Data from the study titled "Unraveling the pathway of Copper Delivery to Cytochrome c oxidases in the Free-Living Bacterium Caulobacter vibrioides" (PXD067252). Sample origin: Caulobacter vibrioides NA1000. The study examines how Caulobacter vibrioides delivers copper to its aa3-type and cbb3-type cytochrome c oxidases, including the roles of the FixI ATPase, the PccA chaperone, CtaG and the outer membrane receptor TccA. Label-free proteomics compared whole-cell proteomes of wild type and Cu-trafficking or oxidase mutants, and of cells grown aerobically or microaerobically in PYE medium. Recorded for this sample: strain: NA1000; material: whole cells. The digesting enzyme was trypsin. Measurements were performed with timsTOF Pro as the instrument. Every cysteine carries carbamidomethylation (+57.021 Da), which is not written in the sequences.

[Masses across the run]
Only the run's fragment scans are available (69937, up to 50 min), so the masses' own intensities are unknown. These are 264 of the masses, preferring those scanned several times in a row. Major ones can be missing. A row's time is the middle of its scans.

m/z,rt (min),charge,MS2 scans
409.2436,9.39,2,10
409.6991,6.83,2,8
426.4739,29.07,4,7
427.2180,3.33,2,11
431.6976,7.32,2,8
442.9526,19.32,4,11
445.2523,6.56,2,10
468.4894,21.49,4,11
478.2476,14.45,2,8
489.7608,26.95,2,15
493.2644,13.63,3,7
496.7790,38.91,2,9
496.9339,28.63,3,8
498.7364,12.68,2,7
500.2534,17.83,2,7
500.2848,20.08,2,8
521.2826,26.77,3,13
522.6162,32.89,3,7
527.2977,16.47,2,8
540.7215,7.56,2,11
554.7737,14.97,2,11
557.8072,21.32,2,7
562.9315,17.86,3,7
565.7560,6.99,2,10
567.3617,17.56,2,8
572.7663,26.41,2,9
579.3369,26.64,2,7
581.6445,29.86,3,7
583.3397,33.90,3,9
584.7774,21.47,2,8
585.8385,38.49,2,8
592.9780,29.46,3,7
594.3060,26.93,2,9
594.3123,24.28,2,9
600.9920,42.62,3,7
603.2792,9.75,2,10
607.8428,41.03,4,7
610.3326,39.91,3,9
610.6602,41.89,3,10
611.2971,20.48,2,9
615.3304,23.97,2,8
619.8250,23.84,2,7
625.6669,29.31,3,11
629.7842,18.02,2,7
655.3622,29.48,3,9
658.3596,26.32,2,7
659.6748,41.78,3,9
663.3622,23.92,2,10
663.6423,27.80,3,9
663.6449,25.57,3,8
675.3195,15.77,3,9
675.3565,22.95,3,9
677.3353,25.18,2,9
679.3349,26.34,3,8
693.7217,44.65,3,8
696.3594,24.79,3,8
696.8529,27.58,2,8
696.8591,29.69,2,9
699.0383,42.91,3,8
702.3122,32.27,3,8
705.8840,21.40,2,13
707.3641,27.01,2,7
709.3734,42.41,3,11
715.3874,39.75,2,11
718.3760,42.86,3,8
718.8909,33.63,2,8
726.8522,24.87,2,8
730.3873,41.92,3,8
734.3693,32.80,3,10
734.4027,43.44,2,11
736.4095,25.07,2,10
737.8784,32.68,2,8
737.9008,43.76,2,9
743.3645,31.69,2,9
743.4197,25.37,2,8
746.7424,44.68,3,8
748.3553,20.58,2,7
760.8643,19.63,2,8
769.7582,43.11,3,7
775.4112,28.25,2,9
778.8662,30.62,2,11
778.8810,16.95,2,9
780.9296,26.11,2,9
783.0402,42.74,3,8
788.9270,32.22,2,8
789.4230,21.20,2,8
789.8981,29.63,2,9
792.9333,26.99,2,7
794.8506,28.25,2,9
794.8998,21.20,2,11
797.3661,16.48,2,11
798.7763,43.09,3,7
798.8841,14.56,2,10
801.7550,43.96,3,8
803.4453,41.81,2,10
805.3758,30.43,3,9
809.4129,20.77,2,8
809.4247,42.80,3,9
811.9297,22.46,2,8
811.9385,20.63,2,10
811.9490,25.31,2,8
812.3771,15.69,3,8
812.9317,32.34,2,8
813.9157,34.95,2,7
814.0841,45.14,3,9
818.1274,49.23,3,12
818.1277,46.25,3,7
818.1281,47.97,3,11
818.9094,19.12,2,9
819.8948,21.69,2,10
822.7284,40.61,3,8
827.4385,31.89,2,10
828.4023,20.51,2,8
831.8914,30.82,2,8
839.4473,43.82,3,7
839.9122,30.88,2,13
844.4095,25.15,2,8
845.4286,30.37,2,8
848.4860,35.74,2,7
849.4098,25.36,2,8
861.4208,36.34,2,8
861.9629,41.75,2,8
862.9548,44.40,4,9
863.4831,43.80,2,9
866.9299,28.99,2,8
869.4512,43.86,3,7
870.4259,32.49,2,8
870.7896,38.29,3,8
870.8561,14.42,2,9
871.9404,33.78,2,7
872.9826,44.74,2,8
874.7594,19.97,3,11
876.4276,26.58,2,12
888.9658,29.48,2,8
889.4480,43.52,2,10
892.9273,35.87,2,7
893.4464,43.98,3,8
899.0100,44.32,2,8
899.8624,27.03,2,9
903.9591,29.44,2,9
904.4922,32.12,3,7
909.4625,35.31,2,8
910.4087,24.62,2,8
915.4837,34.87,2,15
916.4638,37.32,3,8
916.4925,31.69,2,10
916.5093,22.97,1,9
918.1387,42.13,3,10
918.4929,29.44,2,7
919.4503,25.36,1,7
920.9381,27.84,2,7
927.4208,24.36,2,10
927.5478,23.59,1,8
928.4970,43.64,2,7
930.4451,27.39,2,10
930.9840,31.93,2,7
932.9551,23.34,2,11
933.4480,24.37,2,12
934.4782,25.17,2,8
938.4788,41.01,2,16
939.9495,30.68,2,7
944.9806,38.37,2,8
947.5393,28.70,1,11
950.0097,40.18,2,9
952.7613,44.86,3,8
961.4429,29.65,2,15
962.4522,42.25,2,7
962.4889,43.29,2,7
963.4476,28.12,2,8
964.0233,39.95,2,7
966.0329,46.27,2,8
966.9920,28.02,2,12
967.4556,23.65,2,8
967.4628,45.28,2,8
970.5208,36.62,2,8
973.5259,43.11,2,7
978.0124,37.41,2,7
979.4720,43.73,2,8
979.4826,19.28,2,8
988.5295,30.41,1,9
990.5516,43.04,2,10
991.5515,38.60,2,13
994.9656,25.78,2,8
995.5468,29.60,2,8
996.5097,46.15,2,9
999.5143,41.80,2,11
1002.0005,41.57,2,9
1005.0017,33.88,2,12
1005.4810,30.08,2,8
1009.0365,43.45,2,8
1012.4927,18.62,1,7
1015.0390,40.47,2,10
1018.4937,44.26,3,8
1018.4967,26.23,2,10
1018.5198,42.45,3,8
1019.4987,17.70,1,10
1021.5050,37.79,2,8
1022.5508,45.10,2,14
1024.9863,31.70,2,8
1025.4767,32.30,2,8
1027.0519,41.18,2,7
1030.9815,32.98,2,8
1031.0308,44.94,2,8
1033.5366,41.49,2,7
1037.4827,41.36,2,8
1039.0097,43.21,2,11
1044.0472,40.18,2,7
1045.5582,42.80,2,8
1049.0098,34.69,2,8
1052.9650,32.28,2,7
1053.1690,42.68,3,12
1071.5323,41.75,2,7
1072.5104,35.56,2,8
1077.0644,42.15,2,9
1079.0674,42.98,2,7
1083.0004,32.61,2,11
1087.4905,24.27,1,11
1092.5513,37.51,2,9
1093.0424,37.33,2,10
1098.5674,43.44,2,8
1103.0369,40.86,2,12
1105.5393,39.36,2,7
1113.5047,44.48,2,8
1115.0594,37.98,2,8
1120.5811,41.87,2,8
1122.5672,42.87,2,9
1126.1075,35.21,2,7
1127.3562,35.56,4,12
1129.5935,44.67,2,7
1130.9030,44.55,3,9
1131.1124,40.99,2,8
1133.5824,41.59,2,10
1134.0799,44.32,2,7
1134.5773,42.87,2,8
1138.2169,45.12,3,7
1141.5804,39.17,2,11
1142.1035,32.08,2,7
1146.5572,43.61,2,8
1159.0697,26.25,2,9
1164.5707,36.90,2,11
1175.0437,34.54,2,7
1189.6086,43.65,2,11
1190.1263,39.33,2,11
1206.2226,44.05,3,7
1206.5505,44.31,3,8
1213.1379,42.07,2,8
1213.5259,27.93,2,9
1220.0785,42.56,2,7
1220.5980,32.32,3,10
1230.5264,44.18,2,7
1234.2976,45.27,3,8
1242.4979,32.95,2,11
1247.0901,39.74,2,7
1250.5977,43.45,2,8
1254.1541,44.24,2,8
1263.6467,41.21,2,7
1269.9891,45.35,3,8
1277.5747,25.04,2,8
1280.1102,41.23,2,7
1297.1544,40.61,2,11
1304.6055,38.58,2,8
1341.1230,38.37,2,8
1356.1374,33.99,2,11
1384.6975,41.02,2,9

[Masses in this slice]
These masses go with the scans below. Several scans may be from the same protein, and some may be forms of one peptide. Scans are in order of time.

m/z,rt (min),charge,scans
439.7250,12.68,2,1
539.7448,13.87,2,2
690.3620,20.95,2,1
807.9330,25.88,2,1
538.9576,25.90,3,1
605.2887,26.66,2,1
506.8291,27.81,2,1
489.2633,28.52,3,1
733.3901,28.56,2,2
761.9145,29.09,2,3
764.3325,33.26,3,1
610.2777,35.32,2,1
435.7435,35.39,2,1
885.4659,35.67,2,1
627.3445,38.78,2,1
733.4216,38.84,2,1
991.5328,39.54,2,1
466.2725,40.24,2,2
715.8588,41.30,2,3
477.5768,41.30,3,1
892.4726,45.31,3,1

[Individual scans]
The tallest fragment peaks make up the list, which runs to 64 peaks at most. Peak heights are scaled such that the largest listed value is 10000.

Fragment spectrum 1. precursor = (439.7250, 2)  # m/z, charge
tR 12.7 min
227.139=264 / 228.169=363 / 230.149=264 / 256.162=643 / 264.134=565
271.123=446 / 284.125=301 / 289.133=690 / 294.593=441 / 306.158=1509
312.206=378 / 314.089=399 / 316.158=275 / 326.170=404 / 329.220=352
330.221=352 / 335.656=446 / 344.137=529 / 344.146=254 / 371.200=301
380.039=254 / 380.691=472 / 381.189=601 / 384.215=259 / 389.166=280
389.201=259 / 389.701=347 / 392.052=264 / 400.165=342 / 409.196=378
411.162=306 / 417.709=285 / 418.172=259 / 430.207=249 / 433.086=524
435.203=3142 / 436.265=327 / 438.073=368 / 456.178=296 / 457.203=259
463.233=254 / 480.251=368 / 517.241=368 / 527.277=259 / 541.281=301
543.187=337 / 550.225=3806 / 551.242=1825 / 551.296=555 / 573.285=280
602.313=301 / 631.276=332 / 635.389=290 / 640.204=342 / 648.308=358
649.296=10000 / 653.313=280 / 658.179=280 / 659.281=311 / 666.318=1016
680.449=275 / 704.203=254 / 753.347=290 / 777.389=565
Peaks accounted for: 306.16 [y2 +MR], 435.20 [y3 +E], 550.23 [y4 +D], 649.30 [y5 +V], 777.39 [y6 +K], 389.20 [y6^2], 230.15 [b2 +TK], 329.22 [b3 +V], 573.29 [b5 +DE], 289.13 [y2-NH3], 418.17 [y3-NH3], 631.28 [y5-H2O], 380.69 [y6-NH3^2], 228.17 [int(KV)], 344.15 [int(VDE)]
Top hit: TKVDEMR - 99%

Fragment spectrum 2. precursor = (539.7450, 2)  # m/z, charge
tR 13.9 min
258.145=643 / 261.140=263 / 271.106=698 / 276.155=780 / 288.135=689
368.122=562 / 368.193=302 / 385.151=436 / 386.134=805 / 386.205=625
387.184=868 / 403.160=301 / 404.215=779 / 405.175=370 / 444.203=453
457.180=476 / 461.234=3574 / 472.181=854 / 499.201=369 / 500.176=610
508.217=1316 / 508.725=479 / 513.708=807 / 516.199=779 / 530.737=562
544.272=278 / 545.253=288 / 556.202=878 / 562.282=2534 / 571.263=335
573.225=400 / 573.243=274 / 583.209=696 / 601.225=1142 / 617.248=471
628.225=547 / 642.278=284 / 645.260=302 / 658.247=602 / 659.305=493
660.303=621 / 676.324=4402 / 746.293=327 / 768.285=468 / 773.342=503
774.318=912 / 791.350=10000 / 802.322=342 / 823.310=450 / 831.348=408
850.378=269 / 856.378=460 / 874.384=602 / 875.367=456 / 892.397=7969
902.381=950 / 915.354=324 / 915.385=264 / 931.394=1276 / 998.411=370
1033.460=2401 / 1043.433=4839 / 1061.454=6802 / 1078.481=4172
Peaks accounted for: 276.16 [y2 +EK], 404.22 [y3 +Q], 461.23 [y4 +G], 562.28 [y5 +T], 676.32 [y6 +N], 791.35 [y7 +D], 892.40 [y8 +T], 288.14 [b2 +WT], 403.16 [b3 +D], 258.15 [y2-H2O], 386.21 [y3-H2O], 387.18 [y3-NH3], 444.20 [y4-NH3], 544.27 [y5-H2O], 545.25 [y5-NH3], 773.34 [y7-H2O], 774.32 [y7-NH3], 874.38 [y8-H2O], 875.37 [y8-NH3], 385.15 [b3-H2O], 500.18 [b4-NH3], 601.23 [b5-NH3], 658.25 [b6-NH3], 915.35 [b8-NH3], 530.74 [precursor-H2O^2], 1078.48 [precursor]
Top hit: WTDNTGQEK - 99%

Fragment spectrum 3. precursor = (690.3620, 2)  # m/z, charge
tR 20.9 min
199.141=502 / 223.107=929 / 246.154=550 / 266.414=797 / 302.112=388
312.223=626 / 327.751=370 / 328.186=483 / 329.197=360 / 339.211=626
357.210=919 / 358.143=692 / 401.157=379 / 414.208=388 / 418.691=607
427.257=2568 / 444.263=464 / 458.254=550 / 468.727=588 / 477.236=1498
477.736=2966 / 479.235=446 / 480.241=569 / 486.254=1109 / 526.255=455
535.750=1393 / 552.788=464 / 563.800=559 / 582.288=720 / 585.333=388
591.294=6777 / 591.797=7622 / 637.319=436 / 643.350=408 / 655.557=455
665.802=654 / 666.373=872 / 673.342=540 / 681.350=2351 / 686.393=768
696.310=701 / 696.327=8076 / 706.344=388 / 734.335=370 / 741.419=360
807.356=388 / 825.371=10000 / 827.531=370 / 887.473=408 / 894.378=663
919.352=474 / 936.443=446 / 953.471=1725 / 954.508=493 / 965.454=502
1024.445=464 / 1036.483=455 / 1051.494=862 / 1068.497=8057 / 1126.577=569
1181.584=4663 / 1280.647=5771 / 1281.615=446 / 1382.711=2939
Peaks accounted for: 246.15 [y2 +AR], 696.33 [y6], 825.37 [y7 +E], 953.47 [y8 +K], 477.24 [y8^2], 1068.50 [y9 +D], 1181.58 [y10 +L], 591.29 [y10^2], 1280.65 [y11 +V], 199.14 [b2 +VV], 312.22 [b3 +L], 427.26 [b4 +D], 741.42 [b7 +KEG], 329.20 [y3-H2O], 807.36 [y7-H2O], 936.44 [y8-NH3], 468.73 [y8-NH3^2], 582.29 [y10-H2O^2], 666.37 [b6-H2O], 681.35 [precursor-H2O^2], 328.19 [int(VLD)], 486.25 [int(LDKE)], 591.80 [y10^2+i]
Top hit: VVLDKEGYETAR - 99%

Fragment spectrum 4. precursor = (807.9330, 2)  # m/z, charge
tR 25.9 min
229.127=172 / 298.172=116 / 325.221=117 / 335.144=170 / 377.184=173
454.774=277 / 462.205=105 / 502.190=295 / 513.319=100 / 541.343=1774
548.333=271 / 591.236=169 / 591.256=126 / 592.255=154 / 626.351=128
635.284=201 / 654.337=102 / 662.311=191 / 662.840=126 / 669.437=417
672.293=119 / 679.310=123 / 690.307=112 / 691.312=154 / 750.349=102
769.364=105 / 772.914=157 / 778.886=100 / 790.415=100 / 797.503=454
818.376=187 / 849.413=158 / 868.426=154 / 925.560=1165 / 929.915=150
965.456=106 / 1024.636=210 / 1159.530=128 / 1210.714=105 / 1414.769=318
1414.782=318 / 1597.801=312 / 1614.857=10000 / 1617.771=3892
Peaks accounted for: 541.34 [y5], 669.44 [y6 +K], 797.50 [y7 +Q], 925.56 [y8 +Q], 1024.64 [y9 +V], 548.33 [y10^2 +A], 1210.71 [y11 +D], 1414.78 [y13 +GF], 591.24 [b6], 690.31 [b7 +V], 818.38 [b8 +Q], 229.13 [y2-NH3], 454.77 [y8-NH3^2], 502.19 [b5-H2O], 672.29 [b7-H2O], 662.31 [a7], 1614.86 [precursor], 325.22 [int(KPV)]
Top hit: AEGFDAVQQKPVVAR - 99%

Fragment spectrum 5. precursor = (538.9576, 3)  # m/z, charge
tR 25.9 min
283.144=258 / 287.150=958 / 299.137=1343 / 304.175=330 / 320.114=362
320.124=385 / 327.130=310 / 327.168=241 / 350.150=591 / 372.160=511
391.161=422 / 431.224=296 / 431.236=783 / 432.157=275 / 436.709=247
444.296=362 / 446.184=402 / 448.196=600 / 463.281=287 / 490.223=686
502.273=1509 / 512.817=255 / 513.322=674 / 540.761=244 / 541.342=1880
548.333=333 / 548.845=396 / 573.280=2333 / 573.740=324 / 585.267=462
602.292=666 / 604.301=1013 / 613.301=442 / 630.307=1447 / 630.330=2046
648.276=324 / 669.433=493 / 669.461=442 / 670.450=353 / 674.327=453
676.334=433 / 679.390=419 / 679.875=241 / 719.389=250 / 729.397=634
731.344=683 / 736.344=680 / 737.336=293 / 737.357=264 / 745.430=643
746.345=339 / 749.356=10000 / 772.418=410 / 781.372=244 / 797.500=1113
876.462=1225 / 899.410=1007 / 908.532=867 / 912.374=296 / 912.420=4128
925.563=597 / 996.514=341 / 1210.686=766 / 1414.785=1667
Same neutral mass as scan 4, at another charge and at about the same time. Shared peaks include scan 4's y5, y6, y7, y8, y10^2 and y13.
Peaks accounted for: 444.30 [y4], 541.34 [y5 +P], 669.43 [y6 +K], 797.50 [y7 +Q], 925.56 [y8 +Q], 463.28 [y8^2], 512.82 [y9^2 +V], 548.33 [y10^2 +A], 1210.69 [y11 +D], 679.39 [y12^2 +F], 1414.79 [y13 +G], 772.42 [y14^2 +E], 908.53 [y8-NH3]
Top hit: AEGFDAVQQKPVVAR - 99%
Probably mixed in: AMFVQAAANR (2+, m/z 539.78): 431.24 [y4], 502.27 [y5], 630.33 [y6], 729.40 [y7]

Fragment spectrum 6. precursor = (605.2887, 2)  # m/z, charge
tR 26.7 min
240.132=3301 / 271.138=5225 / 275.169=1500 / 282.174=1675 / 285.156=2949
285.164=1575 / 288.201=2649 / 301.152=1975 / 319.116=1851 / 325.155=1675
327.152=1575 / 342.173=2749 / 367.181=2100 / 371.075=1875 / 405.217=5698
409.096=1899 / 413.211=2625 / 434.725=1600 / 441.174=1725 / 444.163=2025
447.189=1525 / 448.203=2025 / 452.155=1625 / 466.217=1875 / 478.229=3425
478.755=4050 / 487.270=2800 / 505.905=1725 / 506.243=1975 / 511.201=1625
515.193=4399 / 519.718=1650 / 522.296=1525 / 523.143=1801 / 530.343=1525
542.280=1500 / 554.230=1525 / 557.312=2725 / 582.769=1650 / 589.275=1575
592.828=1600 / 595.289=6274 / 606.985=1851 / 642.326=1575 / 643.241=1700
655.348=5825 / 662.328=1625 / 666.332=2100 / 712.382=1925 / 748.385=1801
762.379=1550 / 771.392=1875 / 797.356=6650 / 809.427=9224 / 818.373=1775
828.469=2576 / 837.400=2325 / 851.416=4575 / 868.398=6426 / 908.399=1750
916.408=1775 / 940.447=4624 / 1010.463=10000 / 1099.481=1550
Peaks accounted for: 595.29 [y5], 666.33 [y6 +A], 797.36 [y7 +M], 868.40 [y8 +A], 1010.46 [y10 +AA], 271.14 [b3 +AQA], 342.17 [b4 +A], 413.21 [b5 +A], 325.16 [b4-NH3]
Top hit: AQAAAMAFSADR - 99%

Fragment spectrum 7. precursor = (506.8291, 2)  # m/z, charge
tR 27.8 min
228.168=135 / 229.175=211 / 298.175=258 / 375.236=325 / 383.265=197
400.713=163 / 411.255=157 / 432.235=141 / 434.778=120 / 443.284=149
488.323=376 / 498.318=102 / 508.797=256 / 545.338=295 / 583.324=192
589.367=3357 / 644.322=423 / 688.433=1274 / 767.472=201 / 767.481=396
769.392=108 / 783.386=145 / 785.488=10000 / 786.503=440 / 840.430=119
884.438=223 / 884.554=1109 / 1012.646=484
Peaks accounted for: 375.24 [y3 +LSR], 488.32 [y4 +I], 589.37 [y5 +T], 688.43 [y6 +V], 785.49 [y7 +P], 884.55 [y8 +V], 228.17 [b2 +KV], 767.48 [y7-H2O], 411.26 [b8-NH3^2], 498.32 [precursor-NH3^2], 1012.65 [precursor], 298.18 [int(PVT)]
Top hit: KVPVTILSR - 99%

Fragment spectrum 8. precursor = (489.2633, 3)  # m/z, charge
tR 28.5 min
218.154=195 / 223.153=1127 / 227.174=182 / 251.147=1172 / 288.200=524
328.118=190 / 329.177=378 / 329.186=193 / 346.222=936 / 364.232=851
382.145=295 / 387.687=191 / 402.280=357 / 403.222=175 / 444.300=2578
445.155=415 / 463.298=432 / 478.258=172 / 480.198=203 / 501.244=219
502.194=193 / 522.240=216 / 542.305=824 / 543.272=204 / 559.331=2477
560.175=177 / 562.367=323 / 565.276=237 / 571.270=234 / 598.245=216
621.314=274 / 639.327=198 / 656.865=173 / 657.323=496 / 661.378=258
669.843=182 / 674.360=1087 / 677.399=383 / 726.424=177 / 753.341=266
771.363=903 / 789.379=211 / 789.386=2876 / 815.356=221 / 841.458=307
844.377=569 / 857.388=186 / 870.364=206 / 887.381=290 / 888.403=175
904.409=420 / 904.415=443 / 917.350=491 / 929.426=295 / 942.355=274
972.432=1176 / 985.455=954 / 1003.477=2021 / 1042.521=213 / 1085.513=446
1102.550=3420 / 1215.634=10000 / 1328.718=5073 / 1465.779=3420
Peaks accounted for: 288.20 [y2 +LR], 444.30 [y3 +R], 559.33 [y4 +D], 674.36 [y5 +D], 789.39 [y6 +D], 904.41 [y7 +D], 1003.48 [y8 +V], 1102.55 [y9 +V], 1215.63 [y10 +L], 1328.72 [y11 +L], 251.15 [b2 +HL], 364.23 [b3 +L], 463.30 [b4 +V], 562.37 [b5 +V], 677.40 [b6 +D], 542.31 [y4-NH3], 657.32 [y5-NH3], 771.36 [y6-H2O], 887.38 [y7-NH3], 985.46 [y8-H2O], 1085.51 [y9-NH3], 543.27 [y9-NH3^2], 346.22 [b3-H2O], 223.15 [a2], 1465.78 [precursor], 227.17 [int(LL)], 445.16 [int(VDDD)]
Top hit: HLLVVDDDDRLR - 99%

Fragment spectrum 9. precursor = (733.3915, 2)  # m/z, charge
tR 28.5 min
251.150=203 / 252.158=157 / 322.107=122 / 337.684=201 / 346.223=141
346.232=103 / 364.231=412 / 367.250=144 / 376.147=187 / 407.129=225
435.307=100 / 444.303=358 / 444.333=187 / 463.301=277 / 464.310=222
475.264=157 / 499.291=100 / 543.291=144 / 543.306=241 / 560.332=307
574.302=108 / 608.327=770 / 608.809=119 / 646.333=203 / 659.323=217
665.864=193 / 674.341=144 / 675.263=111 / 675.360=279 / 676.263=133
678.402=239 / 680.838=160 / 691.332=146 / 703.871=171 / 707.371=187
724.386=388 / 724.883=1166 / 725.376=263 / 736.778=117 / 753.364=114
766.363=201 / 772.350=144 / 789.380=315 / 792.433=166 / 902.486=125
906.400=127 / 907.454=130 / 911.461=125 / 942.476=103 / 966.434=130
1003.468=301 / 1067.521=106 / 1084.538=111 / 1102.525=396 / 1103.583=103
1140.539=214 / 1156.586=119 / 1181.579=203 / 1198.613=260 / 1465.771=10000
The same neutral mass as scan 8, in a different charge state and at about the same time. Shared peaks include scan 8's b2, b3, b4, y3, y6 and y8.
Peaks accounted for: 444.30 [y3 +RLR], 789.38 [y6 +DDD], 1003.47 [y8 +VD], 608.33 [y10^2 +LV], 251.15 [b2 +HL], 364.23 [b3 +L], 463.30 [b4 +V], 792.43 [b7 +VDD], 907.45 [b8 +D], 646.33 [b11^2 +DRL], 772.35 [y6-NH3], 1084.54 [y9-H2O], 1198.61 [y10-NH3], 346.22 [b3-H2O], 435.31 [a4], 724.39 [precursor-H2O^2], 724.88 [precursor-NH3^2], 1465.77 [precursor]
Top hit: HLLVVDDDDRLR - 99%

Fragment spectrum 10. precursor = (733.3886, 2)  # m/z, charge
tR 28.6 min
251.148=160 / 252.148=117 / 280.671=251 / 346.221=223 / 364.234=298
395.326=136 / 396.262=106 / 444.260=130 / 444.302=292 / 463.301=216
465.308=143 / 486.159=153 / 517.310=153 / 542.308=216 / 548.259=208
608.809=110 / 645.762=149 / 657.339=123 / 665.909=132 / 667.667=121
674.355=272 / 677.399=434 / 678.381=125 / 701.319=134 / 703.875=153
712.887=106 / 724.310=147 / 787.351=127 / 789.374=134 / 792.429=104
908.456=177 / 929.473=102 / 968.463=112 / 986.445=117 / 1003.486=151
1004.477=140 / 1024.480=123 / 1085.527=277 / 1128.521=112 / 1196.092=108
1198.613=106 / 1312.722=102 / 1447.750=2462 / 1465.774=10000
The same neutral mass as scan 8, in a different charge state and at about the same time. Recurring here: that scan's b2, b3, b4, b6, y3, y5, y6 and y8.
Peaks accounted for: 444.30 [y3 +RLR], 674.36 [y5 +DD], 789.37 [y6 +D], 1003.49 [y8 +VD], 251.15 [b2 +HL], 364.23 [b3 +L], 463.30 [b4 +V], 677.40 [b6 +VD], 792.43 [b7 +D], 542.31 [y4-NH3], 657.34 [y5-NH3], 986.45 [y8-NH3], 1085.53 [y9-NH3], 1198.61 [y10-NH3], 346.22 [b3-H2O], 1004.48 [b9-H2O], 1465.77 [precursor]
Top hit: HLLVVDDDDRLR - 99%

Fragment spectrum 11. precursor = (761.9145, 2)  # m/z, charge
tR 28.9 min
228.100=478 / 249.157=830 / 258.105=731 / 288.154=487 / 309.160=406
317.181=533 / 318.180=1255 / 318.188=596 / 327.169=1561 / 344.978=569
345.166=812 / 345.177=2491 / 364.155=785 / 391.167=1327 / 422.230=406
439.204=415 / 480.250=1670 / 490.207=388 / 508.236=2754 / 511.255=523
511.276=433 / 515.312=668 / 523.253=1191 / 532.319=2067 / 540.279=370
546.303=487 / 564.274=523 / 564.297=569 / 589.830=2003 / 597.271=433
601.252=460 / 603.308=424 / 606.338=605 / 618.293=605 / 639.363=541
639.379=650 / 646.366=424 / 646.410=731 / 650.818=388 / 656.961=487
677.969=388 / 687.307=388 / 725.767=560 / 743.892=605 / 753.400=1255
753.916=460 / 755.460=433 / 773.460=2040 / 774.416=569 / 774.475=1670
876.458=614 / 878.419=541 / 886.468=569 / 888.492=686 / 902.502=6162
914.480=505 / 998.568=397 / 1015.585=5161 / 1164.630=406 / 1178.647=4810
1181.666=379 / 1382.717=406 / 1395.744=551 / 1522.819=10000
Peaks accounted for: 532.32 [y4], 773.46 [y7 +GAL], 902.50 [y8 +E], 1015.59 [y9 +I], 1178.65 [y10 +Y], 589.83 [y10^2], 639.36 [y11^2 +V], 345.18 [b4], 508.24 [b5 +Y], 878.42 [b9], 998.57 [y9-NH3], 228.10 [b3-H2O], 327.17 [b4-H2O], 603.31 [b6-H2O], 317.18 [a4], 753.40 [precursor-NH3^2], 1522.82 [precursor], 288.15 [int(STV)]
Top hit: GSTVYIEGALQTRK - 99%

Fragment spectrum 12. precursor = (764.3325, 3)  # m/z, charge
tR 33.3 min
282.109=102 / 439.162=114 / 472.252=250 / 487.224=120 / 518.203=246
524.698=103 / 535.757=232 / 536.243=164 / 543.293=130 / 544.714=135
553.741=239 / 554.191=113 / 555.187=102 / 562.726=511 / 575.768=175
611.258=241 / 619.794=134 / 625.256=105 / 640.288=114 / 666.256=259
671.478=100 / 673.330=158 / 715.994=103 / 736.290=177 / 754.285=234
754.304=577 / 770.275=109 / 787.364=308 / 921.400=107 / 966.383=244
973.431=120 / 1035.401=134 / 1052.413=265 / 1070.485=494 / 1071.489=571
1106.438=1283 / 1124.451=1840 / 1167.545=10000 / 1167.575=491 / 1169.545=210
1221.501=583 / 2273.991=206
Peaks accounted for: 472.25 [y4], 543.29 [y5 +A], 787.36 [y7 +DE], 973.43 [y8 +W], 487.22 [y8^2], 1070.49 [y9 +P], 535.76 [y9^2], 1167.55 [y10 +P], 619.79 [y11^2 +A], 439.16 [b4], 554.19 [b5 +D], 754.30 [b7 +LS], 966.38 [b9 +PD], 1124.45 [b11 +SA], 562.73 [b11^2], 1221.50 [b12 +P], 611.26 [b12^2], 575.77 [y10-NH3^2], 736.29 [b7-H2O], 1035.40 [b10-H2O], 518.20 [b10-H2O^2], 1106.44 [b11-H2O], 1071.49 [y9+i]
Top hit: ADHDDLSPDSAPPWDEAPAER - 99%

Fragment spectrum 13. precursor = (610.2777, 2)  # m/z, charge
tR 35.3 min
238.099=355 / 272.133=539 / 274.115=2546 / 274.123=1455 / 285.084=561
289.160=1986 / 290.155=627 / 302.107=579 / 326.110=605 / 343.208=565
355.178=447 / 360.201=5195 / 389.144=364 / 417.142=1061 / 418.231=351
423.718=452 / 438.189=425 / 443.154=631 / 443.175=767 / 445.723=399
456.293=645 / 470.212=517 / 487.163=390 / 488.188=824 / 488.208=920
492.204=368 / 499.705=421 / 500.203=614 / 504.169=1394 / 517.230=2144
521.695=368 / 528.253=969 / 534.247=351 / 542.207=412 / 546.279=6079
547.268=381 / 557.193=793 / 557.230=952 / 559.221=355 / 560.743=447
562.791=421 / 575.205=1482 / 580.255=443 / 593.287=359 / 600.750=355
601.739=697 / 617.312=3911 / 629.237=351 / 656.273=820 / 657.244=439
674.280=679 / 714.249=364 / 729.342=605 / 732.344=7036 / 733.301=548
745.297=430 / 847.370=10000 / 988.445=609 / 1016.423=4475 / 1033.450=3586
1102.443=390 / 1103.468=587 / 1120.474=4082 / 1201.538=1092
Peaks accounted for: none
Top hit: none found

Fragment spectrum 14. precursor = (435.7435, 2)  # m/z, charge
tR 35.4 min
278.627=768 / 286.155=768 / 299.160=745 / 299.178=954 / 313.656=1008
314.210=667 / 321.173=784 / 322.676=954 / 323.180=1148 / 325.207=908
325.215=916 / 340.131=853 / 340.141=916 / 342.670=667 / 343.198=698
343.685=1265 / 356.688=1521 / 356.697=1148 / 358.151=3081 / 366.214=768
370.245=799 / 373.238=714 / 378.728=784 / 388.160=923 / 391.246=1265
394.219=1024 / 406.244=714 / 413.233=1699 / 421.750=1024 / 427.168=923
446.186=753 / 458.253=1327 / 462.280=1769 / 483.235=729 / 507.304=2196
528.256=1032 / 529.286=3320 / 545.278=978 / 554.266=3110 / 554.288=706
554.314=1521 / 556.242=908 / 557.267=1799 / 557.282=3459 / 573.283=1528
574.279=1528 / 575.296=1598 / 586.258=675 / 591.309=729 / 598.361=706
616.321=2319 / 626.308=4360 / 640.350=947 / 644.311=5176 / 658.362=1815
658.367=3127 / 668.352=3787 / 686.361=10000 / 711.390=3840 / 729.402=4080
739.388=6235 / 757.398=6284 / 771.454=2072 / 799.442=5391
Peaks accounted for: 686.36 [y6], 343.69 [y6^2], 757.40 [y7 +A], 483.24 [y4-NH3], 668.35 [y6-H2O], 739.39 [y7-H2O]
Top hit: LAVSSTHR - 60%

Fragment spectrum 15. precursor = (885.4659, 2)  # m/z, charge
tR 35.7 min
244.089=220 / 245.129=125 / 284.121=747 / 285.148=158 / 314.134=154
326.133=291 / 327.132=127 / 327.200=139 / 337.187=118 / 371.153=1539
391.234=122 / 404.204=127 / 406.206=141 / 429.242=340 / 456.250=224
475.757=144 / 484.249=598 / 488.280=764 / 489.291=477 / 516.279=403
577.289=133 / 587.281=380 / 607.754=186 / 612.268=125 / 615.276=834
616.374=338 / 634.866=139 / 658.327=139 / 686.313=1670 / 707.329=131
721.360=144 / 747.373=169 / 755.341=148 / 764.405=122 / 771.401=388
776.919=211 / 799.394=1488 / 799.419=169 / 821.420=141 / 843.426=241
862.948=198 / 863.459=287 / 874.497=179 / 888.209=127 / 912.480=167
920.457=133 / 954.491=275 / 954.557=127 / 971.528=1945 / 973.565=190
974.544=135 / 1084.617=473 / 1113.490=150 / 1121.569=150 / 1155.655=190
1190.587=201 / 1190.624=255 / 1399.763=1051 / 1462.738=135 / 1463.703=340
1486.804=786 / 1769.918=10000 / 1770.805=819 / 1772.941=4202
Peaks accounted for: none
Top hit: unassigned

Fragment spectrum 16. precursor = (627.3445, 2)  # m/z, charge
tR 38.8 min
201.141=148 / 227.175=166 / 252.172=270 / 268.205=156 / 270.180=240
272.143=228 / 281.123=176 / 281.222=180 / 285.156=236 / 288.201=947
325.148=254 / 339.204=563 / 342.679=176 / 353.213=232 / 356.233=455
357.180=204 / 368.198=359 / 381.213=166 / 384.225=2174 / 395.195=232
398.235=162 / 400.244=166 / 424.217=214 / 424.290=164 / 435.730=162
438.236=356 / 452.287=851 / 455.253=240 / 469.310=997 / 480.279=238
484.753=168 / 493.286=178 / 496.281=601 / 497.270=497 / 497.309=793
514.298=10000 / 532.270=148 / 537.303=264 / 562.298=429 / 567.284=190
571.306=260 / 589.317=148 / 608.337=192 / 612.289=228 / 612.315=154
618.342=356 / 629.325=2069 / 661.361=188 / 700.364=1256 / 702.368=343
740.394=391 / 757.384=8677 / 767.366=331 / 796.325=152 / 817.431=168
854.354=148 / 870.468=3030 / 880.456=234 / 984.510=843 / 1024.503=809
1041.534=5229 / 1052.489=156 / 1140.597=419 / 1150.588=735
Peaks accounted for: 288.20 [y2 +IR], 514.30 [y4 +PE], 629.33 [y5 +D], 700.36 [y6 +A], 757.38 [y7 +G], 870.47 [y8 +L], 984.51 [y9 +N], 1041.53 [y10 +G], 1140.60 [y11 +V], 270.18 [b3 +LVG], 384.23 [b4 +N], 497.31 [b5 +L], 740.39 [b8 +GAD], 497.27 [y4-NH3], 1024.50 [y10-NH3], 562.30 [y11-NH3^2], 252.17 [b3-H2O], 480.28 [b5-NH3], 537.30 [b6-NH3], 608.34 [b7-NH3], 469.31 [a5], 618.34 [precursor-H2O^2], 285.16 [int(GNL)]
Top hit: LVGNLGADPEIR - 99%

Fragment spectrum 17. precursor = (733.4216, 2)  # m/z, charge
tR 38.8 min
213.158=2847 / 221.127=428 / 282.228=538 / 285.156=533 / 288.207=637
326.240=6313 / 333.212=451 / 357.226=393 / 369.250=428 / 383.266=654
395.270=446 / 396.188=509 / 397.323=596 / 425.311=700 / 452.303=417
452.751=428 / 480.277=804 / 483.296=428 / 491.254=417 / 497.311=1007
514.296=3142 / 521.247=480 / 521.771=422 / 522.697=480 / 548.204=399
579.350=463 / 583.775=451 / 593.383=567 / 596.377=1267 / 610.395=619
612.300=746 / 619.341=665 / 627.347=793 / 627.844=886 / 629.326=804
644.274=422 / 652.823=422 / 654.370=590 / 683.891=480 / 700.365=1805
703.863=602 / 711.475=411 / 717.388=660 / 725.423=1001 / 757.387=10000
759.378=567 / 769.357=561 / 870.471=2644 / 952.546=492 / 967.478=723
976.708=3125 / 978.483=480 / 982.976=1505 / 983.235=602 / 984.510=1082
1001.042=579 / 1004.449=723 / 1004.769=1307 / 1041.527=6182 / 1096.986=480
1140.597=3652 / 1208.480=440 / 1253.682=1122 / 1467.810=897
Against scan 16, the neutral mass is about 212.15 Da heavier. Recurring here: scan 16's y4, y5, y6, y7, y8, y9, y10 and y11. Shifted by that mass: scan 16's b4 to 596.38 (b6 here), b8 to 952.55 (b10 here).
Peaks accounted for: 288.21 [y2 +IR], 514.30 [y4 +PE], 629.33 [y5 +D], 700.37 [y6 +A], 757.39 [y7 +G], 870.47 [y8 +L], 984.51 [y9 +N], 1041.53 [y10 +G], 1140.60 [y11 +V], 1253.68 [y12 +L], 627.35 [y12^2], 683.89 [y13^2 +I], 213.16 [b2 +VI], 326.24 [b3 +L], 425.31 [b4 +V], 596.38 [b6 +GN], 952.55 [b10], 612.30 [y5-NH3], 967.48 [y9-NH3], 579.35 [b6-NH3], 285.16 [int(GNL)], 383.27 [int(ILVG)], 627.84 [y12^2+i]
Top hit: VILVGNLGADPEIR - 99%

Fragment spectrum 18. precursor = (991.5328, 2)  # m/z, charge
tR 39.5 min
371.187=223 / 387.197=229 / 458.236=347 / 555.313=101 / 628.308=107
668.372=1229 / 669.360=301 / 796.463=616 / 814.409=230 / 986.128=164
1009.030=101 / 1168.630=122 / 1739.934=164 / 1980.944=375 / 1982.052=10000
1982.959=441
Peaks accounted for: 387.20 [y3 +PDR], 458.24 [y4 +A], 668.37 [y6 +PI], 796.46 [y7 +K], 1168.63 [y10 +MQL], 1739.93 [y15], 371.19 [b3 +IEQ], 555.31 [b5 +LA], 814.41 [b7 +QM], 1982.05 [precursor]
Top hit: IEQLAQMMQLKPIAPDR - 99%

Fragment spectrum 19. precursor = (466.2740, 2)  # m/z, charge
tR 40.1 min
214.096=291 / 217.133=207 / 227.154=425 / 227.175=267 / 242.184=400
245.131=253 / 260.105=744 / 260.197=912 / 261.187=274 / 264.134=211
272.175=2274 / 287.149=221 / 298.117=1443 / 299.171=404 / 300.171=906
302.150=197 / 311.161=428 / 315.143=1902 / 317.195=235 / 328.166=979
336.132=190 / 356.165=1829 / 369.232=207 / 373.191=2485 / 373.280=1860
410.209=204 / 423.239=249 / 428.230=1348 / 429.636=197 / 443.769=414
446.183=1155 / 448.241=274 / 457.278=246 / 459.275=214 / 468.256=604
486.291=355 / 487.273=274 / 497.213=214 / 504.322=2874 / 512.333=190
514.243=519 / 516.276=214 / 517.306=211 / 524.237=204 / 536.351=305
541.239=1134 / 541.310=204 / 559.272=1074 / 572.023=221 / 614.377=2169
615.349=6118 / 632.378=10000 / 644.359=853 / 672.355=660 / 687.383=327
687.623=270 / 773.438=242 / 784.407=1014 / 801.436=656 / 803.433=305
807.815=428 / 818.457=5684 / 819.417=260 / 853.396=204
Peaks accounted for: 260.20 [y2 +LK], 373.28 [y3 +L], 504.32 [y4 +M], 632.38 [y5 +Q], 818.46 [y6 +W], 300.17 [b2 +LW], 428.23 [b3 +Q], 559.27 [b4 +M], 672.36 [b5 +L], 615.35 [y5-NH3], 801.44 [y6-NH3], 272.18 [a2], 644.36 [a5], 227.18 [int(LL)], 245.13 [int(ML)], 260.11 [int(QM)], 287.15 [int(WQ-CO)], 315.14 [int(WQ)], 373.19 [int(QML)], 446.18 [int(WQM)]
Top hit: LWQMLLK - 99%

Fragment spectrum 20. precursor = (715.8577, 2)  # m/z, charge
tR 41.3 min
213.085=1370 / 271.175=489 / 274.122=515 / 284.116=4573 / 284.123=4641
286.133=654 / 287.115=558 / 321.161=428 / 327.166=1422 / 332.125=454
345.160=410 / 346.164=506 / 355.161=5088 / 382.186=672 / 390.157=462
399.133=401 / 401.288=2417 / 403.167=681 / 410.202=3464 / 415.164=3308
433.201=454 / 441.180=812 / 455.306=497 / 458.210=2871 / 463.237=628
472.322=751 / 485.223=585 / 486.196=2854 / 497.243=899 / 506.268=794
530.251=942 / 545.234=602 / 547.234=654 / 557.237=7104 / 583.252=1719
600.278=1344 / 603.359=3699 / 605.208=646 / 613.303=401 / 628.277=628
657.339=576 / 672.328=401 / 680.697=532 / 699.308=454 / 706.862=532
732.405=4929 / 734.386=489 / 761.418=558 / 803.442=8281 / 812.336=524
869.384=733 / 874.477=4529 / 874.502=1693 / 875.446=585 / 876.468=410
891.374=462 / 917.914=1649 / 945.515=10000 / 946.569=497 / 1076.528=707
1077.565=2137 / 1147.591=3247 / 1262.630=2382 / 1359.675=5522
Peaks accounted for: 401.29 [y3 +LIR], 472.32 [y4 +A], 603.36 [y5 +M], 732.41 [y6 +E], 803.44 [y7 +A], 874.48 [y8 +A], 945.52 [y9 +A], 1147.59 [y11 +AM], 1262.63 [y12 +D], 1359.68 [y13 +P], 284.12 [b3 +APD], 355.16 [b4 +A], 486.20 [b5 +M], 557.24 [b6 +A], 628.28 [b7 +A], 699.31 [b8 +A], 271.18 [y2-NH3], 327.17 [a4], 600.28 [a7], 706.86 [precursor-H2O^2], 213.09 [int(PD)], 274.12 [int(AMA)], 332.13 [int(AEM)], 345.16 [int(AMAA)], 415.16 [int(PDAM)]
Top hit: APDAMAAAEMALIR - 99%

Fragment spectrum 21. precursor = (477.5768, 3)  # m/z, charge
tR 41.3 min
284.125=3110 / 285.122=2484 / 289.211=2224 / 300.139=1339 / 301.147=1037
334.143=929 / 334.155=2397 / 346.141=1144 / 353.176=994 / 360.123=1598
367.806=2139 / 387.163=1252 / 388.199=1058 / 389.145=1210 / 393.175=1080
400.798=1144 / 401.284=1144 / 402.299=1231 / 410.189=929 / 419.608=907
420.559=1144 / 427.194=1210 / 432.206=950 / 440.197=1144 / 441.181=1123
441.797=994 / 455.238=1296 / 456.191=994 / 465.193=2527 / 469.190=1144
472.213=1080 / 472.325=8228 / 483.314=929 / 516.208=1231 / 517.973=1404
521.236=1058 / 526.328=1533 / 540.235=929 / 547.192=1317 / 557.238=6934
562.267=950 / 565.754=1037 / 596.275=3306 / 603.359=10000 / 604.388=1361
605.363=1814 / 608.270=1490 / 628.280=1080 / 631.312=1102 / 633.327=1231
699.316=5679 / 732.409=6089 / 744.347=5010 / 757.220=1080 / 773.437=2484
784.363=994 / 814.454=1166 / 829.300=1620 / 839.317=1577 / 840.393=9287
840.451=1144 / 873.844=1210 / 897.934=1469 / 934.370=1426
Same neutral mass as scan 20, in a different charge state and at about the same time. Shared peaks include that scan's b3, b6, b7, b8, y3, y4, y5 and y6.
Peaks accounted for: 401.28 [y3 +LIR], 472.33 [y4 +A], 603.36 [y5 +M], 732.41 [y6 +E], 284.13 [b3 +APD], 557.24 [b6 +AMA], 628.28 [b7 +A], 699.32 [b8 +A]
Top hit: APDAMAAAEMALIR - 99%

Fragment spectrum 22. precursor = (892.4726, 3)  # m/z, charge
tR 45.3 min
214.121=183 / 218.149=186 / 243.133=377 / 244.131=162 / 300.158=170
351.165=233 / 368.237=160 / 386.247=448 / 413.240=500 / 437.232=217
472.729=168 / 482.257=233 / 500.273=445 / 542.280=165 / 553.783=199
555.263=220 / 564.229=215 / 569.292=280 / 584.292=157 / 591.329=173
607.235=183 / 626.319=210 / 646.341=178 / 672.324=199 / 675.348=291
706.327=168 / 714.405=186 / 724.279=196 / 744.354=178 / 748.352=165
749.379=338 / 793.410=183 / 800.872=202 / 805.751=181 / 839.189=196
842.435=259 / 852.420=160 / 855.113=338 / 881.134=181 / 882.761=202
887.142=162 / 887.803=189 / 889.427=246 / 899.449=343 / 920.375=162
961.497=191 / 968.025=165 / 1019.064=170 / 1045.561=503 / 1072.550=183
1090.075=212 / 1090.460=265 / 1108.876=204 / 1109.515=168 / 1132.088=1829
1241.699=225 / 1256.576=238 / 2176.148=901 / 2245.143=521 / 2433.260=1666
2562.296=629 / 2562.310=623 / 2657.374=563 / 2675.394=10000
Peaks accounted for: 386.25 [y6^2], 1241.70 [y10], 2176.15 [y19], 1132.09 [y20^2 +S], 2433.26 [y22 +GL], 2562.31 [y23 +E], 243.13 [b2 +IE], 300.16 [b3 +G], 413.24 [b4 +L], 500.27 [b5 +S], 2245.14 [y20-H2O], 482.26 [b5-H2O], 569.29 [b6-H2O], 626.32 [b7-H2O], 2675.39 [precursor], 244.13 [int(SGV)]
Top hit: IEGLSSGVDDYLGKPFEPQELLLR - 90%

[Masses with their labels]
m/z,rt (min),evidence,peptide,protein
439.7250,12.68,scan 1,TKVDEMR,dnaX
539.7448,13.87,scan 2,WTDNTGQEK,ssb
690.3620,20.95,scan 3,VVLDKEGYETAR,"Endo-1,4-beta-xylanase (A0A0H3CBZ5)"
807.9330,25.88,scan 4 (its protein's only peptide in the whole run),AEGFDAVQQKPVVAR,histidine kinase (A0A0H3CAQ3) (rests on one peptide)
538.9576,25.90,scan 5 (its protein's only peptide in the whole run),AEGFDAVQQKPVVAR,histidine kinase (A0A0H3CAQ3) (rests on one peptide)
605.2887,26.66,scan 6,AQAAAMAFSADR,"Endo-1,4-beta-xylanase (A0A0H3CBZ5)"
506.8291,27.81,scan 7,KVPVTILSR,dnaX
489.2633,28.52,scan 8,HLLVVDDDDRLR,Two-component response regulator petR (A0A0H3CC56)
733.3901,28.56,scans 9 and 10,HLLVVDDDDRLR,Two-component response regulator petR (A0A0H3CC56)
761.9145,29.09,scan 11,GSTVYIEGALQTRK,ssb
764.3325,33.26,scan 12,ADHDDLSPDSAPPWDEAPAER,dnaX
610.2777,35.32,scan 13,unlabelled,-
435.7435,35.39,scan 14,LAVSSTHR (uncertain),"a variant or close relative of TonB-dependent receptor (A0A0H3C662), if the peptide is right"
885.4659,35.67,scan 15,unlabelled,-
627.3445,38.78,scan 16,LVGNLGADPEIR,ssb
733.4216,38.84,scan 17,VILVGNLGADPEIR,ssb
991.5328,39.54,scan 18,IEQLAQMMQLKPIAPDR,ftsL
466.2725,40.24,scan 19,LWQMLLK,dnaX
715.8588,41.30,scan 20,APDAMAAAEMALIR,dnaX
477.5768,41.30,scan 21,APDAMAAAEMALIR,dnaX
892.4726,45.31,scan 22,IEGLSSGVDDYLGKPFEPQELLLR,Two-component response regulator petR (A0A0H3CC56)

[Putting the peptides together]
- Scans 1, 7, 12, 19, 20 and 21: 5 peptides of DNA polymerase III subunit gamma/tau (dnaX, A0A0H3C6E2). These scans cover residues 2-22, 156-162, 218-226, 387-393 and 401-414 of its 608 residues.
- Scans 2, 11, 16 and 17: 4 peptides of Single-stranded DNA-binding protein (ssb, Q9A894). These scans cover residues 8-21 and 75-97 of its 167 residues.
- Scans 3 and 6: 2 peptides of Endo-1,4-beta-xylanase (CCNA_02398, A0A0H3CBZ5). These scans cover residues 111-122 and 163-174 of its 331 residues.
- Scans 8, 9, 10 and 22: 2 peptides of Two-component response regulator petR (CCNA_03026, A0A0H3CC56). These scans cover residues 10-21 and 99-122 of its 233 residues.